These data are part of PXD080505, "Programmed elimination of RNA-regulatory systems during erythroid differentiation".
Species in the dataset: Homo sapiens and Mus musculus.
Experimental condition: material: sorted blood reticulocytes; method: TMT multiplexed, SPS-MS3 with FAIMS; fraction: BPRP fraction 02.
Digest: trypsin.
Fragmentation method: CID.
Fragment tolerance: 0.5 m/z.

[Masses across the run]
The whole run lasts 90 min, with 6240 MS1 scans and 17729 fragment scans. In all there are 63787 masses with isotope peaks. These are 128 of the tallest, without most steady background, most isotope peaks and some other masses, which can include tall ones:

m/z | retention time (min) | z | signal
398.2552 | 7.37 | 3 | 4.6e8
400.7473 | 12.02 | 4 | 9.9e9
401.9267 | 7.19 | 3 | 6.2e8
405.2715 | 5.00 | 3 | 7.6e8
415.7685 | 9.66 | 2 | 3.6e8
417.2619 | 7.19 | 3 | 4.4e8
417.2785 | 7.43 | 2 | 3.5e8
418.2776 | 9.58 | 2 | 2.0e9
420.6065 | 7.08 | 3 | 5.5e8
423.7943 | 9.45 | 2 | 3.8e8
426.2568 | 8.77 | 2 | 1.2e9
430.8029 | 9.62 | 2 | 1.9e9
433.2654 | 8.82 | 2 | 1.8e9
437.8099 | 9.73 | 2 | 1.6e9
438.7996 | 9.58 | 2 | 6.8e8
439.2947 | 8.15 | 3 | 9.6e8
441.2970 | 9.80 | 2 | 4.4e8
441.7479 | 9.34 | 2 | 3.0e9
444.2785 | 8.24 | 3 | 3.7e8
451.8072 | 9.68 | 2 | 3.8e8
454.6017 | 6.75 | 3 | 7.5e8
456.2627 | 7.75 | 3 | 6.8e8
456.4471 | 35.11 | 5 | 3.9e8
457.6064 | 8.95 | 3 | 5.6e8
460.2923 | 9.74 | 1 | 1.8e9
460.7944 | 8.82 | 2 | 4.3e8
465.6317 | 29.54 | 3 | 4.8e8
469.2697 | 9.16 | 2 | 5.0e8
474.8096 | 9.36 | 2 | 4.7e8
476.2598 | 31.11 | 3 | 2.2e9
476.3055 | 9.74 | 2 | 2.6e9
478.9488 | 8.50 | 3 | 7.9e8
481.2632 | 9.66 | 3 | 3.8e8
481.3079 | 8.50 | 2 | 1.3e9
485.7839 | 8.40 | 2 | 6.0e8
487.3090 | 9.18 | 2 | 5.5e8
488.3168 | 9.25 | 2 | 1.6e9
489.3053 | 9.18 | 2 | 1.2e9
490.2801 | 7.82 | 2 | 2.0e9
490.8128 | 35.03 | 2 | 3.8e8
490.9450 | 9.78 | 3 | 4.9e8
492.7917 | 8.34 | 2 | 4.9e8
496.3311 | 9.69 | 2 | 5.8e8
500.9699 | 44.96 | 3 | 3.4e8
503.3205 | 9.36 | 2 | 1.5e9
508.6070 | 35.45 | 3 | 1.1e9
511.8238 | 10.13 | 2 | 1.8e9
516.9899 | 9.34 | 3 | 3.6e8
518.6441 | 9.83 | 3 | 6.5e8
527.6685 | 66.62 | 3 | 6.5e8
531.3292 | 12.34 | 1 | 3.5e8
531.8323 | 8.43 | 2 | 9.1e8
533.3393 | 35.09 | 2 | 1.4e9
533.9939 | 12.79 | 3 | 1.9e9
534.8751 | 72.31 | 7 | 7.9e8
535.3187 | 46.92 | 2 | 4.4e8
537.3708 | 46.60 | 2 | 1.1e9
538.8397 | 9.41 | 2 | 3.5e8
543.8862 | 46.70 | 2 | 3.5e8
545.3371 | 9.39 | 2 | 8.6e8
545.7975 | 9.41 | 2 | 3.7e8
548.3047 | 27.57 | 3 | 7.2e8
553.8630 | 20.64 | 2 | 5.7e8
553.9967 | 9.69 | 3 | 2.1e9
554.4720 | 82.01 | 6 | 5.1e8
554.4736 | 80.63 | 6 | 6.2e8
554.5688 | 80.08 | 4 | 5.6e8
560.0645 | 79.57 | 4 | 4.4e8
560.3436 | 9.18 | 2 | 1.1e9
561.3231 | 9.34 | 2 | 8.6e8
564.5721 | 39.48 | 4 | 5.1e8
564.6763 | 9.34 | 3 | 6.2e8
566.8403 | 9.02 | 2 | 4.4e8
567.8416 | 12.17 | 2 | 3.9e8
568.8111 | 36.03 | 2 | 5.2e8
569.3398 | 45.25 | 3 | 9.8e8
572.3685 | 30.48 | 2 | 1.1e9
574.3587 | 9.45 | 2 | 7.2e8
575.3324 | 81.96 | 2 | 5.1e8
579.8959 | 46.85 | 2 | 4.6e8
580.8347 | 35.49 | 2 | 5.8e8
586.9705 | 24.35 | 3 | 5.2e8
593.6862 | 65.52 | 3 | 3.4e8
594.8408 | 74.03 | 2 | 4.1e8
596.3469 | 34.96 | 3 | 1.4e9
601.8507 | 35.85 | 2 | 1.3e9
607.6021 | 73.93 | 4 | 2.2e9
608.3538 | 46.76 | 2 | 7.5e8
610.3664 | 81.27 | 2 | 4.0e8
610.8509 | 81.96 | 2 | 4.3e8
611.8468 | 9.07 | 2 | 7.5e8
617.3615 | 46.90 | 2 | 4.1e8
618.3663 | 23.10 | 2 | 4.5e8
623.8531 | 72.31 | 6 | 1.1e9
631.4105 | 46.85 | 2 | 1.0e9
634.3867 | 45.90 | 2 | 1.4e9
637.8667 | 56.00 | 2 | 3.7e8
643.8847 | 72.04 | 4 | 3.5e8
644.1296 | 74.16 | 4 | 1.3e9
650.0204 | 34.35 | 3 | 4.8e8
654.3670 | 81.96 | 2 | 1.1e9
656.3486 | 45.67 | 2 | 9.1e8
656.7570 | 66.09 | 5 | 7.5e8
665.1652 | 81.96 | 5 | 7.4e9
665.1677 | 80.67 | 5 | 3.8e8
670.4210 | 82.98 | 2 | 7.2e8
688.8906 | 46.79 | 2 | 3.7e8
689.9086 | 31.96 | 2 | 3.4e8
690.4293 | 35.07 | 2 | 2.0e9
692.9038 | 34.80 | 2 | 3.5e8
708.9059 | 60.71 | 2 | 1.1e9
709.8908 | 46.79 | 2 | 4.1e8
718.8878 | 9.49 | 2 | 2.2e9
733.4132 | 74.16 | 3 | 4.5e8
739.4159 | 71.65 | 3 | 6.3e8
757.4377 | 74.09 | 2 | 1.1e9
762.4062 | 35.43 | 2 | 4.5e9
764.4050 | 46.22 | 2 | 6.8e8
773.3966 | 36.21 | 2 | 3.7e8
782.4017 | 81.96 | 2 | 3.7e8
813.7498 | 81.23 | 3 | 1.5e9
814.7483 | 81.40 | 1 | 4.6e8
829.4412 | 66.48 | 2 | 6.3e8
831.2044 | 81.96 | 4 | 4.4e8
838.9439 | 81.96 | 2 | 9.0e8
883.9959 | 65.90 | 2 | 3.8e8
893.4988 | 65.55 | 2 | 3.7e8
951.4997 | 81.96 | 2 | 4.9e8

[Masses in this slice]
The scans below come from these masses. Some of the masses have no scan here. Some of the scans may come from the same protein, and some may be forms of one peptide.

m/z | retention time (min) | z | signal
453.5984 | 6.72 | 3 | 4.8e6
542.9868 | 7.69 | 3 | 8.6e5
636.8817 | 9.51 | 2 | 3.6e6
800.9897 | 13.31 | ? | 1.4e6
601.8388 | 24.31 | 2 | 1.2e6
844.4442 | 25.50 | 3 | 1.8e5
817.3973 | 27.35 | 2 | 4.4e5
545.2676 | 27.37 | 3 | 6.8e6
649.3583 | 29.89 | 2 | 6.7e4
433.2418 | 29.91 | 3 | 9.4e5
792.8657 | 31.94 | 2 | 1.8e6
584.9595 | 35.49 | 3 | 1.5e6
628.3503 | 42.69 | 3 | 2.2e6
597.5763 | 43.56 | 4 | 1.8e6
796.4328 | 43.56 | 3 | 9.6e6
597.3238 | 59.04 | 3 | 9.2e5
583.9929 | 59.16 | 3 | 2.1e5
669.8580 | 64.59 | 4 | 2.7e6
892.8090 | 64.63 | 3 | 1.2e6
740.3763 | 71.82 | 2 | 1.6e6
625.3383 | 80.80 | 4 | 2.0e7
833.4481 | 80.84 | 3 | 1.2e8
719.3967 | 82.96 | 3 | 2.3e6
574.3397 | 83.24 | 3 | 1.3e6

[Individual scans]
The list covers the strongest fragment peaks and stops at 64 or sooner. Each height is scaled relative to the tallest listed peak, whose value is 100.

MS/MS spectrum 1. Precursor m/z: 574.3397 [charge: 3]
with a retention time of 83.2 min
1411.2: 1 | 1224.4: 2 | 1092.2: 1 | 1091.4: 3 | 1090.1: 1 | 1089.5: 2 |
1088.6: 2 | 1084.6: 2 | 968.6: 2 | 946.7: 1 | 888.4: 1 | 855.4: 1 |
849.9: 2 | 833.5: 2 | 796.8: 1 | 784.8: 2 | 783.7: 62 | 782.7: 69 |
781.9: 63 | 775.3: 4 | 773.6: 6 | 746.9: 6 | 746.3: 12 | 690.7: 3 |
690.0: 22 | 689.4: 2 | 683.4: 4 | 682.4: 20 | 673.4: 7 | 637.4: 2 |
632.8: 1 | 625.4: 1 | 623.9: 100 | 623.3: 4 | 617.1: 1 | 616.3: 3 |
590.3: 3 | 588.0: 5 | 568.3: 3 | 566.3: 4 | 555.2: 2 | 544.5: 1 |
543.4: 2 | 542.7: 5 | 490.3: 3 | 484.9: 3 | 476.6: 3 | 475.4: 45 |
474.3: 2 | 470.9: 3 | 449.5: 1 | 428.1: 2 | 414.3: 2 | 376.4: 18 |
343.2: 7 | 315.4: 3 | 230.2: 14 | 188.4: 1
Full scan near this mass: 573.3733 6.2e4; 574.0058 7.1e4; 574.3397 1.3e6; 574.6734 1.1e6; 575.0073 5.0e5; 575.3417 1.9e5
Assigned peaks: 376.4 y1+ +K[TMT6plex], 475.4 y2+ +V, 775.3 y4+ +YD[Cation:Na], 1084.6 y7+ +PVI, 542.7 y7++, 616.3 y8++ +F, 690.0 y9++ +F, 343.2 b1+ +[TMT6plex]-L, 490.3 b2+ +F, 637.4 b3+ +F, 833.5 b5+ +PV, 946.7 b6+ +I, 474.3 b6++, 623.9 b8++ +YD[Cation:Na], 673.4 b9++ +V, 568.3 precursor-H2O+++
Best candidate: [TMT6plex]-LFFPVIYDVK[TMT6plex] + a sodium ion in place of a proton (+21.982 Da) (site open), probability 90%
From: CCR4-NOT transcription complex subunit 7 (Cnot7, Q60809)

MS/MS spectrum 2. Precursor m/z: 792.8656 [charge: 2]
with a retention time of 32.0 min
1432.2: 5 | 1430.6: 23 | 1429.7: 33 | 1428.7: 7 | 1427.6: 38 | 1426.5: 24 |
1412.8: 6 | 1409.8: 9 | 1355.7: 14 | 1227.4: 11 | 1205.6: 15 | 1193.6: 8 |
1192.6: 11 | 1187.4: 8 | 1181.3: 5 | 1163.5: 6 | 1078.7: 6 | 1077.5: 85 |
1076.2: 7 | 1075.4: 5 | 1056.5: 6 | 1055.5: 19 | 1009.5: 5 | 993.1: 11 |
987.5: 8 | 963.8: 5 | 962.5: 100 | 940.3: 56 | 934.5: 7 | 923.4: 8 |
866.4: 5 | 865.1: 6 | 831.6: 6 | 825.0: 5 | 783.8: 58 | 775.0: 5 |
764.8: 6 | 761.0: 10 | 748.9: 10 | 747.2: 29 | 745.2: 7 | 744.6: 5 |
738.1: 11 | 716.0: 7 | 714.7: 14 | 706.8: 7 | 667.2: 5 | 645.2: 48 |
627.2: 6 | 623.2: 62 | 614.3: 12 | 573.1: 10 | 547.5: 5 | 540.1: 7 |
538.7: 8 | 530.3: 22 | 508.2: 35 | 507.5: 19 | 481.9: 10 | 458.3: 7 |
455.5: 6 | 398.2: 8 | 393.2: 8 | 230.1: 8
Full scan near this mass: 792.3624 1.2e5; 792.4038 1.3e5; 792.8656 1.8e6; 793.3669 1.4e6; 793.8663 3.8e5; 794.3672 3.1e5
Assigned peaks: none
Best candidate: unassigned

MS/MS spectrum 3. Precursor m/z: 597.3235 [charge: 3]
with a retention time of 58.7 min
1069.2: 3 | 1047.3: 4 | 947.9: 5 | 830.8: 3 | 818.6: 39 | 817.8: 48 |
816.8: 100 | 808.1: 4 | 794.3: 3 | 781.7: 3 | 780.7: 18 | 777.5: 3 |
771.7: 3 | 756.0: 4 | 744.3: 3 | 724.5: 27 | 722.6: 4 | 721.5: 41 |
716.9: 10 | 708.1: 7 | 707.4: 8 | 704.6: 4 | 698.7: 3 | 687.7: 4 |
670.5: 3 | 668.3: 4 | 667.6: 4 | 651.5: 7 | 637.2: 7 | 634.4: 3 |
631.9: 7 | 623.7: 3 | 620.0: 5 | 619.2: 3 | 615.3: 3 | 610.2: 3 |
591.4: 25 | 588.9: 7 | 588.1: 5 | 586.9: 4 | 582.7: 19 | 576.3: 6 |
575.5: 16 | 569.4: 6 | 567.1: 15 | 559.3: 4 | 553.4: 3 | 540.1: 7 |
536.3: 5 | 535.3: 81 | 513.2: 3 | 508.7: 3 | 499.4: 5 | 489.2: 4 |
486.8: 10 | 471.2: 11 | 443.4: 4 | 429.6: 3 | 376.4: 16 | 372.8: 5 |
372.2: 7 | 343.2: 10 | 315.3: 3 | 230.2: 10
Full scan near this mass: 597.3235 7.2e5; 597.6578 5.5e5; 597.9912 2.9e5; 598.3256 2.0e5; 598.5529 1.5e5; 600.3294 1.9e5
Assigned peaks: 376.4 y1+ +K[TMT6plex], 721.5 y4+ +MTI, 588.9 y8++, 724.5 y11++ +LAS, 343.2 b1+ +[TMT6plex]-L, 535.3 b8++, 315.3 a1+, 499.4 a3+, 591.4 precursor-H2O+++, 722.6 y4+ iso1
Best candidate: [TMT6plex]-LLASC[Carbamidomethyl]SADMTIK[TMT6plex] + a sodium ion in place of a proton (+21.982 Da) (site open), probability 90%
From: Platelet-activating factor acetylhydrolase IB subunit beta (Pafah1b1, P63005)

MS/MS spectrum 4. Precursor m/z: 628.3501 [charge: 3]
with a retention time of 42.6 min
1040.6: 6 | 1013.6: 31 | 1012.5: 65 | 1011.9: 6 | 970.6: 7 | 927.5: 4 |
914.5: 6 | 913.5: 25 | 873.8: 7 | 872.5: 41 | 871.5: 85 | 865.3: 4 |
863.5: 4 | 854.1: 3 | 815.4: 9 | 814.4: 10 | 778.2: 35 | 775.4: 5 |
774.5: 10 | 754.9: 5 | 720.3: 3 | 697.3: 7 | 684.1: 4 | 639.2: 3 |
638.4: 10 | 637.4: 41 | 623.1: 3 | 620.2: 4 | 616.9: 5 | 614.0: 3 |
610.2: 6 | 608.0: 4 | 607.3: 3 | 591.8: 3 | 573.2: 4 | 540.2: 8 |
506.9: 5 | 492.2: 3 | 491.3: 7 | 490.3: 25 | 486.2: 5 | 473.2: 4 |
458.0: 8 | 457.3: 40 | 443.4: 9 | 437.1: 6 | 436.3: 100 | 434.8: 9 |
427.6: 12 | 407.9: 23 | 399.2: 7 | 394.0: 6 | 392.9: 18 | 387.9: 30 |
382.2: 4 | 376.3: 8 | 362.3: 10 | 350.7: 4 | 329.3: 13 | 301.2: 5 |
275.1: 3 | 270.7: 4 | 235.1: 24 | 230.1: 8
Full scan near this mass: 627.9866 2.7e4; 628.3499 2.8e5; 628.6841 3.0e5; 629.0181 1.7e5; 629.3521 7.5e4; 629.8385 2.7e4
Assigned peaks: 376.3 y1+ +K[TMT6plex], 490.3 y2+ +N, 637.4 y3+ +F, 774.5 y4+ +H, 387.9 y4++, 871.5 y5+ +P, 436.3 y5++, 970.6 y6+ +V, 778.2 y11++, 329.3 b1+ +[TMT6plex]-V, 814.4 b5+, 407.9 b5++, 913.5 b6+ +V, 457.3 b6++, 1012.5 b7+ +V, 506.9 b7++, 697.3 b10++ +PHF, 301.2 a1+, 491.3 y2+ iso1, 638.4 y3+ iso1, 775.4 y4+ iso1, 872.5 y5+ iso1, 914.5 b6+ iso1, 1013.6 b7+ iso1
Best candidate: [TMT6plex]-VPNC[Carbamidomethyl]NVVPHFNK[TMT6plex], probability 99%
From: NEDD8-activating enzyme E1 catalytic subunit (Uba3, Q8C878)

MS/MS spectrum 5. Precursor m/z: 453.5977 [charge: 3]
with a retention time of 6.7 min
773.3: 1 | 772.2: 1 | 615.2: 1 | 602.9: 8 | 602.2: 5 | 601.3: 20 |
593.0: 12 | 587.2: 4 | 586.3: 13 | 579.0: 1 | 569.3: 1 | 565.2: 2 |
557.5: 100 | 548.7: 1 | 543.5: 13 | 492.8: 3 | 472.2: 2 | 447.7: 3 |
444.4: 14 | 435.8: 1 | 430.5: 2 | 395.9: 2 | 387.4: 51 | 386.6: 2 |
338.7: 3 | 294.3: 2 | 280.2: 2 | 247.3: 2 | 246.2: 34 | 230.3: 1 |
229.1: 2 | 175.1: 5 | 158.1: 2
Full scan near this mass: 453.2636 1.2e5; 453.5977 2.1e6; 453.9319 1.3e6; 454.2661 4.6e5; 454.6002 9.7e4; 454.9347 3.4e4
Assigned peaks: 175.1 y1+ +R, 246.2 y2+ +A, 472.2 y4+ +PE, 586.3 y5+ +N, 387.4 b3++ +[TMT6plex]-K[TMT6plex]AD, 444.4 b4++ +N, 492.8 b5++ +P, 557.5 b6++ +E, 593.0 b7++ +A, 158.1 y1-NH3+, 229.1 y2-NH3+, 447.7 precursor-H2O+++, 587.2 y5+ iso1
Best candidate: [TMT6plex]-K[TMT6plex]ADNPEAR, probability 99%
From: DNA excision repair protein ERCC-6-like (Ercc6l, Q8BHK9)

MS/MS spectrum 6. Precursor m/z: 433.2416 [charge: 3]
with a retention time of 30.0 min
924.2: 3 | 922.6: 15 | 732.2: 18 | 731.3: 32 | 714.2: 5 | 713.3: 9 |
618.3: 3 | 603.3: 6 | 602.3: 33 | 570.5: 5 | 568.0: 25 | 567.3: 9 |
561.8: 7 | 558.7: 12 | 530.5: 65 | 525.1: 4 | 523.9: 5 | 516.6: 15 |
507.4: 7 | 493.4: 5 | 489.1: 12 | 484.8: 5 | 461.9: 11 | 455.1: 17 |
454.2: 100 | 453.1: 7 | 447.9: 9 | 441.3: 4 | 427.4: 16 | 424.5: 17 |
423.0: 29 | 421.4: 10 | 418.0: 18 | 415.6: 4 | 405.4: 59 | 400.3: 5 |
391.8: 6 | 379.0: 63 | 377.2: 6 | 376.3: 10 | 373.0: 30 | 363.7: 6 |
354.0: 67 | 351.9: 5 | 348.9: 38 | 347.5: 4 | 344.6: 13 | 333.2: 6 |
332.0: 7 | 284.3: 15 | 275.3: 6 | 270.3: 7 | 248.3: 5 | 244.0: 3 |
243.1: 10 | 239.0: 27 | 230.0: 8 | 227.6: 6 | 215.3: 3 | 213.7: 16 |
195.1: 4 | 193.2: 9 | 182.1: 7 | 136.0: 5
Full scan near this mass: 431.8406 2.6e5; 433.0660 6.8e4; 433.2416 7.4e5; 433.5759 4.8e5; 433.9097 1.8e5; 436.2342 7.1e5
Assigned peaks: 182.1 y1+ +Y, 239.0 y2+ +G, 489.1 y4+ +IH, 602.3 y5+ +I, 731.3 y6+ +E, 423.0 y7++ +I, 454.2 b2+ +[TMT6plex]-SH, 227.6 b2++, 567.3 b3+ +I, 284.3 b3++, 348.9 b4++ +E, 405.4 b5++ +I, 922.6 b6+ +I, 461.9 b6++, 530.5 b7++ +H, 354.0 b7+++, 558.7 b8++ +G, 373.0 b8+++, 713.3 y6-H2O+, 427.4 precursor-H2O+++, 136.0 imm(Y), 455.1 b2+ iso1, 603.3 y5+ iso1, 714.2 y6-H2O+ iso1, 732.2 y6+ iso1
Best candidate: [TMT6plex]-SHIEIIHGY, probability 99%
From: Glutathione reductase, mitochondrial (Gsr, P47791)

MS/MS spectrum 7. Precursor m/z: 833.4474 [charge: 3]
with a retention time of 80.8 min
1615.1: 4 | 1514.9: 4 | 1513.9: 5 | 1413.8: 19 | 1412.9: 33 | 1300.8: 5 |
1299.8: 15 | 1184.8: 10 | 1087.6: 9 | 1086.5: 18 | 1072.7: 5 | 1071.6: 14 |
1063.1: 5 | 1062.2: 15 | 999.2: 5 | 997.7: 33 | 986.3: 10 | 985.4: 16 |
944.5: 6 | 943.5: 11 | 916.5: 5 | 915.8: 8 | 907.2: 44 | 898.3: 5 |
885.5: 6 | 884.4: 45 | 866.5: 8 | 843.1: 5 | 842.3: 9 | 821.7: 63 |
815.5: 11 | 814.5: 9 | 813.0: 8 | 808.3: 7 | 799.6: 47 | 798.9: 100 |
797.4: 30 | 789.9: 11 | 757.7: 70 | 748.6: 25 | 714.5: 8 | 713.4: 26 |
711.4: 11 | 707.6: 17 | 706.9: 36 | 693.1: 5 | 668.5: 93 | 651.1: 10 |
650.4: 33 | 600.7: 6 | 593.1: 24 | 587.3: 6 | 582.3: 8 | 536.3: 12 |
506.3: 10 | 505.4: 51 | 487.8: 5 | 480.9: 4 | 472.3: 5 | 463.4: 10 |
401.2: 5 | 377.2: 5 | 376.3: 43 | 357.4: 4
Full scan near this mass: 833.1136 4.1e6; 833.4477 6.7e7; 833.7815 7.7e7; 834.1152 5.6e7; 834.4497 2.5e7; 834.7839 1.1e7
Assigned peaks: 376.3 y1+ +K[TMT6plex], 505.4 y2+ +E, 668.5 y3+ +Y, 797.4 y4+ +E, 884.4 y5+ +S, 985.4 y6+ +T, 1086.5 y7+ +T, 713.4 b4+, 814.5 b5+ +T, 943.5 b6+ +E, 1071.6 b7+ +Q, 1184.8 b8+ +L, 593.1 b8++, 1299.8 b9+ +D, 650.4 b9++, 1412.9 b10+ +I, 706.9 b10++, 1513.9 b11+ +T, 757.7 b11++, 1615.1 b12+ +T, 808.3 b12++, 997.7 b15++ +SEY, 1062.2 b16++ +E, 866.5 y5-H2O+, 582.3 b3-H2O+, 748.6 b11-H2O++, 798.9 b12-H2O++, 907.2 b14-H2O++, 377.2 y1+ iso1, 506.3 y2+ iso1, 885.5 y5+ iso1, 944.5 b6+ iso1, 986.3 y6+ iso1, 1072.7 b7+ iso1, 1087.6 y7+ iso1, 1300.8 b9+ iso1, 1413.8 b10+ iso1, 1514.9 b11+ iso1
Best candidate: [TMT6plex]-IQEITEQLDITTSEYEK[TMT6plex], probability 99%
From: 60 kDa heat shock protein, mitochondrial (Hspd1, P63038)

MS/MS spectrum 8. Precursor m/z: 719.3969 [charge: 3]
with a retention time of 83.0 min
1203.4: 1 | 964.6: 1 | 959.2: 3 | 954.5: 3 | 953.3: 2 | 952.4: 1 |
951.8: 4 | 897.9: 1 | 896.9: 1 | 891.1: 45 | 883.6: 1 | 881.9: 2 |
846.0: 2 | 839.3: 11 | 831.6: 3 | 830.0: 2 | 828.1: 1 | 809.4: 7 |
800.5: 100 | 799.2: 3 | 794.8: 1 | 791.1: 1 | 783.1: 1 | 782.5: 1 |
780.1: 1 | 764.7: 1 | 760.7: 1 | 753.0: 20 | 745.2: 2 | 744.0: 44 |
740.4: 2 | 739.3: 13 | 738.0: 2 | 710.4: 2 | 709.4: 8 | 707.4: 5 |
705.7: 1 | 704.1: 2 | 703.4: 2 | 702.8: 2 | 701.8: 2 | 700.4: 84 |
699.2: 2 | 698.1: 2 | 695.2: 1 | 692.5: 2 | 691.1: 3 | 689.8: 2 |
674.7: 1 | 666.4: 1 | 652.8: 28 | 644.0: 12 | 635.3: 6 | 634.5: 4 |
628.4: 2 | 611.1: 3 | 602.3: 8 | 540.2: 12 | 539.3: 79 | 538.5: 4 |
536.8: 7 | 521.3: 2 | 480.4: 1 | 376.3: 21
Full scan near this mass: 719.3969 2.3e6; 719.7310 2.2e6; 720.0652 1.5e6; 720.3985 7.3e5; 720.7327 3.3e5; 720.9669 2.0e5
Assigned peaks: 376.3 y1+ +K[TMT6plex], 539.3 y2+ +Y, 739.3 y4+ +SL, 536.8 b8++, 602.3 b9++ +M, 652.8 b10++ +T, 709.4 b11++ +L, 753.0 b12++ +S, 809.4 b13++ +L, 891.1 b14++ +Y, 634.5 y3-H2O+, 644.0 b10-H2O++, 700.4 b11-H2O++, 744.0 b12-H2O++, 800.5 b13-H2O++, 540.2 y2+ iso1, 740.4 y4+ iso1
Best candidate: [TMT6plex]-SADPEVMLMTLSLYK[TMT6plex], probability 99%
From: DNA excision repair protein ERCC-6-like (Ercc6l, Q8BHK9)

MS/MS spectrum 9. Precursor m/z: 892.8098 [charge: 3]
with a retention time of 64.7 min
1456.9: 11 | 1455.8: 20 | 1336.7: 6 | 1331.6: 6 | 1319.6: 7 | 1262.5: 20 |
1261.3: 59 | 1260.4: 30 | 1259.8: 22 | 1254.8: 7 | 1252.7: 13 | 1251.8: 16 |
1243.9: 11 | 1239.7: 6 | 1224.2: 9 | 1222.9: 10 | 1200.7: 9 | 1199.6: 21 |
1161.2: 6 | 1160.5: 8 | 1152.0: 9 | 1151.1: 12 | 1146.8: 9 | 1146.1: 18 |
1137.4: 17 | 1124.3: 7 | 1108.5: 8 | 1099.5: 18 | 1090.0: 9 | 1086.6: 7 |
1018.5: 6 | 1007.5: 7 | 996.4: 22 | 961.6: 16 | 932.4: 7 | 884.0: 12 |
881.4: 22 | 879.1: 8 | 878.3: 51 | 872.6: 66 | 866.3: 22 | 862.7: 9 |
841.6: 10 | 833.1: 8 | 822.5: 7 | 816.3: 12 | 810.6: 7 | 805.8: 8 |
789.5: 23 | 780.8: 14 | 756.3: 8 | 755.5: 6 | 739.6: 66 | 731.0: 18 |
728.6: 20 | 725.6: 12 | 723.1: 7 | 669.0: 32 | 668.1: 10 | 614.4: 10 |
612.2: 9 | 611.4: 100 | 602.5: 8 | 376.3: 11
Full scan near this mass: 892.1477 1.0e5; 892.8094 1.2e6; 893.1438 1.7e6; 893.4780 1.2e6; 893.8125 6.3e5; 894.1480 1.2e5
Compared with scan 7, this peptide measures about 178.09 Da heavier. The peaks in common include that scan's y1+. Shifted by that mass, divided by the ion's charge: that scan's b15++ to 1086.6 (b16++ here), b16++ to 1151.1 (b17++ here).
Assigned peaks: 376.3 y1+ +K[TMT6plex], 1007.5 y6+, 1108.5 y7+ +T, 611.4 y8++ +I, 1336.7 y9+ +D, 669.0 y9++, 725.6 y10++ +L, 789.5 y11++ +Q, 1090.0 y16++, 1146.1 y17++ +I, 756.3 b4+, 1099.5 b7+ +ITE, 614.4 b8++ +Q, 1455.8 b10+ +LD, 728.6 b10++, 1086.6 b16++, 1151.1 b17++ +E, 1319.6 y9-NH3+, 739.6 b4-NH3+, 841.6 a5+, 1456.9 b10+ iso1
Best candidate: [TMT6plex]-RIQEITEQLDITTSEYEK[TMT6plex] + a sodium ion in place of a proton (+21.982 Da) (site open), probability 90%
From: 60 kDa heat shock protein, mitochondrial (Hspd1, P63038)

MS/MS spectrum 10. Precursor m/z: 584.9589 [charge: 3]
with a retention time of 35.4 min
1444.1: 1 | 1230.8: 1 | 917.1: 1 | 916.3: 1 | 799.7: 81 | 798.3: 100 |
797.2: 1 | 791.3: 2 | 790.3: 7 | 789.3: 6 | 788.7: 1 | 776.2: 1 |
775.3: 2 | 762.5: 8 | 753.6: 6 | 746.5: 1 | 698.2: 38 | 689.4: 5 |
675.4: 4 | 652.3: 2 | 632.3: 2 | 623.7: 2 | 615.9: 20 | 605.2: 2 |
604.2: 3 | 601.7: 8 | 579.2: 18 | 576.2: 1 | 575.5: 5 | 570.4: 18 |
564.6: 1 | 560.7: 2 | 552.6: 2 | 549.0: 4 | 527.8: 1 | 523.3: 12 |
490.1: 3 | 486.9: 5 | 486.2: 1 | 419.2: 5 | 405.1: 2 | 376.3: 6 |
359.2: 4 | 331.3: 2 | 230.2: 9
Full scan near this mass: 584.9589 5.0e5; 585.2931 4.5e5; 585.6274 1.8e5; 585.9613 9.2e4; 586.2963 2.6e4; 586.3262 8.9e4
Assigned peaks: none
Best candidate: unknown

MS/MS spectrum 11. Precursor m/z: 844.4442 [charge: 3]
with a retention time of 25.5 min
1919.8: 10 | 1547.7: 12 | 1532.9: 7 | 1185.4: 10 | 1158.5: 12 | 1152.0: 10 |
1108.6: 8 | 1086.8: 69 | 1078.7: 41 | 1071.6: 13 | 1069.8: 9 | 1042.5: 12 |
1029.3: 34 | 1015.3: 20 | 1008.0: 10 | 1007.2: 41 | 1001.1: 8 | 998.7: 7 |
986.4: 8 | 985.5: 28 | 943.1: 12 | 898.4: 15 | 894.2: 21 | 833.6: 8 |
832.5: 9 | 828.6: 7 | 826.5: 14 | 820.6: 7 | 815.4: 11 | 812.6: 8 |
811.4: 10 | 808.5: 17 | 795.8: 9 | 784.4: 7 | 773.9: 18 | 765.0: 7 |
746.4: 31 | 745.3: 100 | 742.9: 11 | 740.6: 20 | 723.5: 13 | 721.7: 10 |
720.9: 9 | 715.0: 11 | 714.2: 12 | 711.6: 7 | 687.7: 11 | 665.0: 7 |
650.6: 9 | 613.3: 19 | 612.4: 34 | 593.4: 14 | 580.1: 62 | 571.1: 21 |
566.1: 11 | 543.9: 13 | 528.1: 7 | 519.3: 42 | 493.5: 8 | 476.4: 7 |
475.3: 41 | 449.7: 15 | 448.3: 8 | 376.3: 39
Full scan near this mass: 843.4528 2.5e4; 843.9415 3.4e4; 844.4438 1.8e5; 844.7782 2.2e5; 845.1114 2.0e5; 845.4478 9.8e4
Assigned peaks: 376.3 y1+ +K[TMT6plex], 475.3 y2+ +V, 612.4 y3+ +H, 740.6 y4+ +Q, 811.4 y5+ +A, 898.4 y6+ +S, 449.7 y6++, 985.5 y7+ +S, 493.5 y7++, 1086.8 y8+ +T, 543.9 y8++, 593.4 y9++ +V, 687.7 y11++ +ST, 894.2 y15++, 1007.2 y17++ +PE, 1042.5 y18++ +A, 448.3 b2+ +[TMT6plex]-SM, 519.3 b3+ +A, 745.3 b5+ +PE, 1071.6 b8+ +PTQ, 1158.5 b9+ +S, 580.1 b9++, 773.9 b13++, 1919.8 b17+, 1029.3 b18++ +H, 1078.7 b19++ +V, 665.0 b11-H2O++, 765.0 b13-H2O++, 808.5 b14-H2O++, 723.5 b12++ or y4-NH3+, 476.4 y2+ iso1, 746.4 b5+ iso1, 986.4 y7+ iso1
Best candidate: [TMT6plex]-SMAPEPTQSSTVTSSAQHVK[TMT6plex], probability 99%
From: Bridge-like lipid transfer protein family member 3B (Bltp3b, A2RSJ4)

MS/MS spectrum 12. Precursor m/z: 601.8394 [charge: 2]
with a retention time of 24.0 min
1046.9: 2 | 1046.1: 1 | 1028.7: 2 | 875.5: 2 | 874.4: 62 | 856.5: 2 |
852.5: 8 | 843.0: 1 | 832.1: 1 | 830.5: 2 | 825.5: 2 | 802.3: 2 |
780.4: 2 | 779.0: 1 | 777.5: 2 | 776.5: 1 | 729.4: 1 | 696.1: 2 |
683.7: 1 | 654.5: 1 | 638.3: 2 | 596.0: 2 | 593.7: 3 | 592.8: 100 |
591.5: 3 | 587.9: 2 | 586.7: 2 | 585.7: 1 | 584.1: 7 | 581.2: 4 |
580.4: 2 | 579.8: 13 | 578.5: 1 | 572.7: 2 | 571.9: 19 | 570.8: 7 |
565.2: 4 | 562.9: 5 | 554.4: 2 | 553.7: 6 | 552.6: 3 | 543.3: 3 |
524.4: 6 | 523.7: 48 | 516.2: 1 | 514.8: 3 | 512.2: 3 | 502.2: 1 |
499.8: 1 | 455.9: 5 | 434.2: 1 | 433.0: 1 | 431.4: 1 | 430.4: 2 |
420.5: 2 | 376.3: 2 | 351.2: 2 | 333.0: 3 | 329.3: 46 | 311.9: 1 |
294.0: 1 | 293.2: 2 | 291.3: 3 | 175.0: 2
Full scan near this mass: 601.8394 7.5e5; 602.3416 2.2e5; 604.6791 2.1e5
Assigned peaks: 329.3 y3+ +GPR, 543.3 b3+ +[TMT6plex]-TVL, 874.4 b6+ +PPD[Cation:Na], 592.8 precursor-H2O++, 875.5 b6+ iso1
Best candidate: [TMT6plex]-TVLPPDGPR plus a sodium ion in place of a proton (+21.982 Da), site not determined, probability 80%
From: Serotransferrin (Tf, Q921I1), if the peptide is right

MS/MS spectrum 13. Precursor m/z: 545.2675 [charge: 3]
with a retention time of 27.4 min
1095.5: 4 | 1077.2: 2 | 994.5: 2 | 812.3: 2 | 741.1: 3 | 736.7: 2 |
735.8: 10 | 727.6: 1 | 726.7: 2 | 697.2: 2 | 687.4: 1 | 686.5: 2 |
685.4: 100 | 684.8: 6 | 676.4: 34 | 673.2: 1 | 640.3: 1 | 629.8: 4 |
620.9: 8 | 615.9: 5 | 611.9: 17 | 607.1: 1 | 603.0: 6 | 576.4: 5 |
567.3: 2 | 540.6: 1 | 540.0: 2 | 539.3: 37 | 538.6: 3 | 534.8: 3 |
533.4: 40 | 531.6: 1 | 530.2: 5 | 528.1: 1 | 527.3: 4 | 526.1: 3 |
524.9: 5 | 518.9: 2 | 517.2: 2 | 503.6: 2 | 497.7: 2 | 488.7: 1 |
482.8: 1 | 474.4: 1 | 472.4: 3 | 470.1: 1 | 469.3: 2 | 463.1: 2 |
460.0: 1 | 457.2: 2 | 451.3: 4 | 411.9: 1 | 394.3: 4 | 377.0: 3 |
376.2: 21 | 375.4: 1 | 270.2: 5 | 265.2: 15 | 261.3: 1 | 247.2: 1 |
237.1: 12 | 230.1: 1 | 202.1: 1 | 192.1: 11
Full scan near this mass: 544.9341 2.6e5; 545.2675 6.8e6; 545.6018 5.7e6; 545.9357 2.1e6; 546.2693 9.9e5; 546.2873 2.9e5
Assigned peaks: 376.2 y1+ +K[TMT6plex], 539.3 y2+ +Y, 270.2 y2++, 472.4 y6++, 576.4 y8++ +AH, 611.9 y9++ +A, 685.4 y10++ +F, 735.8 y11++ +T, 265.2 b2+ +YT, 469.3 b8++, 497.7 b9++ +G, 1095.5 b10+ +T, 629.8 b11++ +Y, 567.3 y8-H2O++, 676.4 y10-H2O++, 394.3 b3-H2O+, 620.9 b11-H2O++, 237.1 a2+, 377.0 y1+ iso1
Best candidate: YTFAAHMDGTYK[TMT6plex], probability 99%
From: Transmembrane emp24 domain-containing protein 2 (Tmed2, Q9R0Q3)

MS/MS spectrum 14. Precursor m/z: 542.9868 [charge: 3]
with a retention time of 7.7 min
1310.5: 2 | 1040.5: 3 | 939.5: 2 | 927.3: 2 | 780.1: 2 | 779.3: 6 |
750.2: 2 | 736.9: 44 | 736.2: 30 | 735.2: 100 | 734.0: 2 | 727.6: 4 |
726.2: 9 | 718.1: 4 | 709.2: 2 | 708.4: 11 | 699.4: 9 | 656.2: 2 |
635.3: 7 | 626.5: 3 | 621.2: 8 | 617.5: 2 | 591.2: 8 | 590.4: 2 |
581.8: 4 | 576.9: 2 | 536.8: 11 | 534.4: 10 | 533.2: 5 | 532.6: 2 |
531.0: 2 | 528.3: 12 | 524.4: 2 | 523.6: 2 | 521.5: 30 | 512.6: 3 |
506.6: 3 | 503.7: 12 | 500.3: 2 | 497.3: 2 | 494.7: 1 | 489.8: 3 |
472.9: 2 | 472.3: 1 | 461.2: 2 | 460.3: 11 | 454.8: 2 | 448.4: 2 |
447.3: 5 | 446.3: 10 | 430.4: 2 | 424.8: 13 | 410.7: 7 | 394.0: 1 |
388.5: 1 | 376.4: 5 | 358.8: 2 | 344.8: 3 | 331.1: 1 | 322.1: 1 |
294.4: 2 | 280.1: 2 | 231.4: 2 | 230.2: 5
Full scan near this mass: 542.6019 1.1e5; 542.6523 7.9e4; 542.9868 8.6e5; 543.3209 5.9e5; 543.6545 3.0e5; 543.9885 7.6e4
Assigned peaks: 376.4 y1+ +K[TMT6plex], 534.4 y3+ +SA, 621.2 y4+ +S, 708.4 y5+ +S, 779.3 y6+ +A, 939.5 y7+ +C[Carbamidomethyl], 1040.5 y8+ +T, 294.4 b1++ +[TMT6plex]-K[TMT6plex], 344.8 b2++ +T, 424.8 b3++ +C[Carbamidomethyl], 460.3 b4++ +A, 503.7 b5++ +S, 591.2 b7++ +SS, 626.5 b8++ +A, 581.8 b7-H2O++, 617.5 b8-H2O++, 709.2 y5+ iso1
Best candidate: [TMT6plex]-K[TMT6plex]TC[Carbamidomethyl]ASSSAK[TMT6plex], probability 99%
From: Arf-GAP with SH3 domain, ANK repeat and PH domain-containing protein 1 (Asap1, Q9QWY8)

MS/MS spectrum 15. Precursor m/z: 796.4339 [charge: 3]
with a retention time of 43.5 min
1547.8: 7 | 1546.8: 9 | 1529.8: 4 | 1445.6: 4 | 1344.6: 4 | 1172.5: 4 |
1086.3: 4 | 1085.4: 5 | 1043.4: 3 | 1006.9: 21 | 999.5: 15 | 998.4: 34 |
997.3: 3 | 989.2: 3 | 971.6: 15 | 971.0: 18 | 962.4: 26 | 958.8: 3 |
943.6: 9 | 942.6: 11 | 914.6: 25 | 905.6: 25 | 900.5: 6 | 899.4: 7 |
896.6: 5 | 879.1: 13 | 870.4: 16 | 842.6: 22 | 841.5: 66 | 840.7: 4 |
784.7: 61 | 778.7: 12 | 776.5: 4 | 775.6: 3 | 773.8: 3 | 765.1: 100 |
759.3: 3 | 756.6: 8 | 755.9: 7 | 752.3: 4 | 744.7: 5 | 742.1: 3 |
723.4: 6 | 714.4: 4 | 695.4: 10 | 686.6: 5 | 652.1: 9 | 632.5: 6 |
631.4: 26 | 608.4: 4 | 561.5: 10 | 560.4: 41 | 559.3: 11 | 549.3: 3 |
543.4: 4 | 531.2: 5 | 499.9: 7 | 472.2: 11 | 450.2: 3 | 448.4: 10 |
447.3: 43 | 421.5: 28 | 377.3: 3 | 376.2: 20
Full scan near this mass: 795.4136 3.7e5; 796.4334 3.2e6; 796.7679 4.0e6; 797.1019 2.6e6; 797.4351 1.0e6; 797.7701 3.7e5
Assigned peaks: 376.2 y1+ +K[TMT6plex], 447.3 y2+ +A, 560.4 y3+ +I, 631.4 y4+ +A, 841.5 y6+ +PL, 421.5 y6++, 942.6 y7+ +T, 608.4 y10++ +DGT, 652.1 y11++ +S, 695.4 y12++ +S, 958.8 y17++, 472.2 b3+ +[TMT6plex]-NGA, 559.3 b4+ +S, 899.4 b7+ +PNE, 998.4 b8+ +V, 1085.4 b9+ +S, 1172.5 b10+ +S, 1344.6 b12+ +DG, 1445.6 b13+ +T, 723.4 b13++, 1546.8 b14+ +T, 773.8 b14++, 879.1 b16++ +PL, 914.6 b17++ +A, 971.0 b18++ +I, 1006.9 b19++ +A, 686.6 y12-H2O++, 714.4 b13-H2O++, 765.1 b14-H2O++, 905.6 b17-H2O++, 531.2 a4+, 870.4 b16-H2O++ or b16-NH3++, 377.3 y1+ iso1, 448.4 y2+ iso1, 561.5 y3+ iso1, 632.5 y4+ iso1, 842.6 y6+ iso1, 999.5 b8+ iso1, 1086.3 b9+ iso1, 1547.8 b14+ iso1
Best candidate: [TMT6plex]-NGASPNEVSSDGTTPLAIAK[TMT6plex], probability 99%
From: Ankyrin-1 (ANK1, P16157, Homo sapiens)

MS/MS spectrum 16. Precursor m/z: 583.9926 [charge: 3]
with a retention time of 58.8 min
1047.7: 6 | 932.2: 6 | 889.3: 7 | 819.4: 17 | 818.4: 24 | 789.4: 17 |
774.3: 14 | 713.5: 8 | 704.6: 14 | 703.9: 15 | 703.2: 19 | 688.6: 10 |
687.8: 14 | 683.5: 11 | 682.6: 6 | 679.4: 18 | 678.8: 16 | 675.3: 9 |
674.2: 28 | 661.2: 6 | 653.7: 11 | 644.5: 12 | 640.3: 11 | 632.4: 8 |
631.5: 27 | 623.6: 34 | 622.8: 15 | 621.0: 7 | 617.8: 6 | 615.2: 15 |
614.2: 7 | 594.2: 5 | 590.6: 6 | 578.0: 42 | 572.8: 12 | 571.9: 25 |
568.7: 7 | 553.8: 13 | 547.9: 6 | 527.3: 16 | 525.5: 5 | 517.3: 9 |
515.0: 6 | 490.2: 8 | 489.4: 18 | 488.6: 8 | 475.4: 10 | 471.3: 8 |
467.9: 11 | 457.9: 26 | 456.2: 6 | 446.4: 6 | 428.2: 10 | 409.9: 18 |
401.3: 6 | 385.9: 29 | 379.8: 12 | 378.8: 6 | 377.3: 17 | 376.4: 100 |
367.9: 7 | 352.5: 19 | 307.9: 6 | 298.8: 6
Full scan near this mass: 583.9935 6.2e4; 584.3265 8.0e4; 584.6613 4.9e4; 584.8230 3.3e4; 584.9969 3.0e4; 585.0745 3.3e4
Compared with scan 3, the neutral mass is about 39.99 Da lighter. Shared peaks include scan 3's y1+. Shifted by that mass, divided by the ion's charge: scan 3's y8++ to 568.7, y11++ to 704.6.
Assigned peaks: 376.4 y1+ +K[TMT6plex], 489.4 y2+ +I, 703.2 y4+ +MT[Dehydrated], 818.4 y5+ +D, 409.9 y5++, 889.3 y6+ +A, 488.6 y7++ +S, 568.7 y8++ +C[Carbamidomethyl], 704.6 y11++ +LAS, 456.2 b2+ +[TMT6plex]-LL, 527.3 b3+ +A, 614.2 b4+ +S, 774.3 b5+ +C[Carbamidomethyl], 631.5 b10++, 687.8 b11++ +I, 471.3 y2-H2O+, 457.9 b7-H2O++, 428.2 a2+, 578.0 precursor-H2O+++, 377.3 y1+ iso1
Best candidate: [TMT6plex]-LLASC[Carbamidomethyl]SADMT[Dehydrated]IK[TMT6plex], probability 70% or [TMT6plex]-LLASC[Carbamidomethyl]SAD[Dehydrated]MTIK[TMT6plex], probability 10%
From: Platelet-activating factor acetylhydrolase IB subunit beta (Pafah1b1, P63005), if the peptide is right

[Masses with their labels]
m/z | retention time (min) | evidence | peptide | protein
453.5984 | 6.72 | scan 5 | [TMT6plex]-K[TMT6plex]ADNPEAR | Ercc6l
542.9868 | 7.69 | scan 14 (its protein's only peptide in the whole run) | [TMT6plex]-K[TMT6plex]TC[Carbamidomethyl]ASSSAK[TMT6plex] | Asap1 (rests on one peptide)
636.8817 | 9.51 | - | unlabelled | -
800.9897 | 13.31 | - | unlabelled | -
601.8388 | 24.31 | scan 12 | [TMT6plex]-TVLPPDGPR plus a sodium ion in place of a proton (+21.982 Da), site not determined (uncertain) | Tf, if the peptide is right
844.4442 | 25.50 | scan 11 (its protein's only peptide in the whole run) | [TMT6plex]-SMAPEPTQSSTVTSSAQHVK[TMT6plex] | Bltp3b (rests on one peptide)
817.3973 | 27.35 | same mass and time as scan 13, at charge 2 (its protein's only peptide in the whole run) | YTFAAHMDGTYK[TMT6plex] | Tmed2 (rests on one peptide)
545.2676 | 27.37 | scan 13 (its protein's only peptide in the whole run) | YTFAAHMDGTYK[TMT6plex] | Tmed2 (rests on one peptide)
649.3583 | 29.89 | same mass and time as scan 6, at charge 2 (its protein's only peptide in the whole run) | [TMT6plex]-SHIEIIHGY | Gsr (rests on one peptide)
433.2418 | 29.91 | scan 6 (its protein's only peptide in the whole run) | [TMT6plex]-SHIEIIHGY | Gsr (rests on one peptide)
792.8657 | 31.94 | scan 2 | unlabelled | -
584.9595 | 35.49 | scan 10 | unlabelled | -
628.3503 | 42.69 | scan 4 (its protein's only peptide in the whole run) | [TMT6plex]-VPNC[Carbamidomethyl]NVVPHFNK[TMT6plex] | Uba3 (rests on one peptide)
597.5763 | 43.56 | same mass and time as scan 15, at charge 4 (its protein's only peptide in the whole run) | [TMT6plex]-NGASPNEVSSDGTTPLAIAK[TMT6plex] | ANK1 (rests on one peptide)
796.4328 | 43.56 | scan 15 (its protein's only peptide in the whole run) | [TMT6plex]-NGASPNEVSSDGTTPLAIAK[TMT6plex] | ANK1 (rests on one peptide)
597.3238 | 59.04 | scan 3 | [TMT6plex]-LLASC[Carbamidomethyl]SADMTIK[TMT6plex] with a sodium ion in place of a proton (+21.982 Da) (unlocalised) | Pafah1b1
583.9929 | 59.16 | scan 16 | [TMT6plex]-LLASC[Carbamidomethyl]SADMT[Dehydrated]IK[TMT6plex] (uncertain) | Pafah1b1, if the peptide is right
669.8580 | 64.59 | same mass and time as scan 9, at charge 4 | [TMT6plex]-RIQEITEQLDITTSEYEK[TMT6plex] with a sodium ion in place of a proton (+21.982 Da); the site is not settled | Hspd1
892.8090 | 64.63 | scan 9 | [TMT6plex]-RIQEITEQLDITTSEYEK[TMT6plex] plus a sodium ion in place of a proton (+21.982 Da), site not determined | Hspd1
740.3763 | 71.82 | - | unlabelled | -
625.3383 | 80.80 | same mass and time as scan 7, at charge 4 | [TMT6plex]-IQEITEQLDITTSEYEK[TMT6plex] | Hspd1
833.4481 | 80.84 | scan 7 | [TMT6plex]-IQEITEQLDITTSEYEK[TMT6plex] | Hspd1
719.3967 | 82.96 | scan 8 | [TMT6plex]-SADPEVMLMTLSLYK[TMT6plex] | Ercc6l
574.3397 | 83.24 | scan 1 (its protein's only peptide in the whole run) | [TMT6plex]-LFFPVIYDVK[TMT6plex] and a sodium ion in place of a proton (+21.982 Da), position not fixed by the fragments | Cnot7 (rests on one peptide)

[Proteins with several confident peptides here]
- Scans 5 and 8: 2 peptides of DNA excision repair protein ERCC-6-like (Ercc6l, Q8BHK9). These scans cover residues 338-345 and 1222-1236 of its 1240 residues.
- Scans 7 and 9: 2 peptides of 60 kDa heat shock protein, mitochondrial (Hspd1, P63038). These scans cover residues 370-387 of its 573 residues.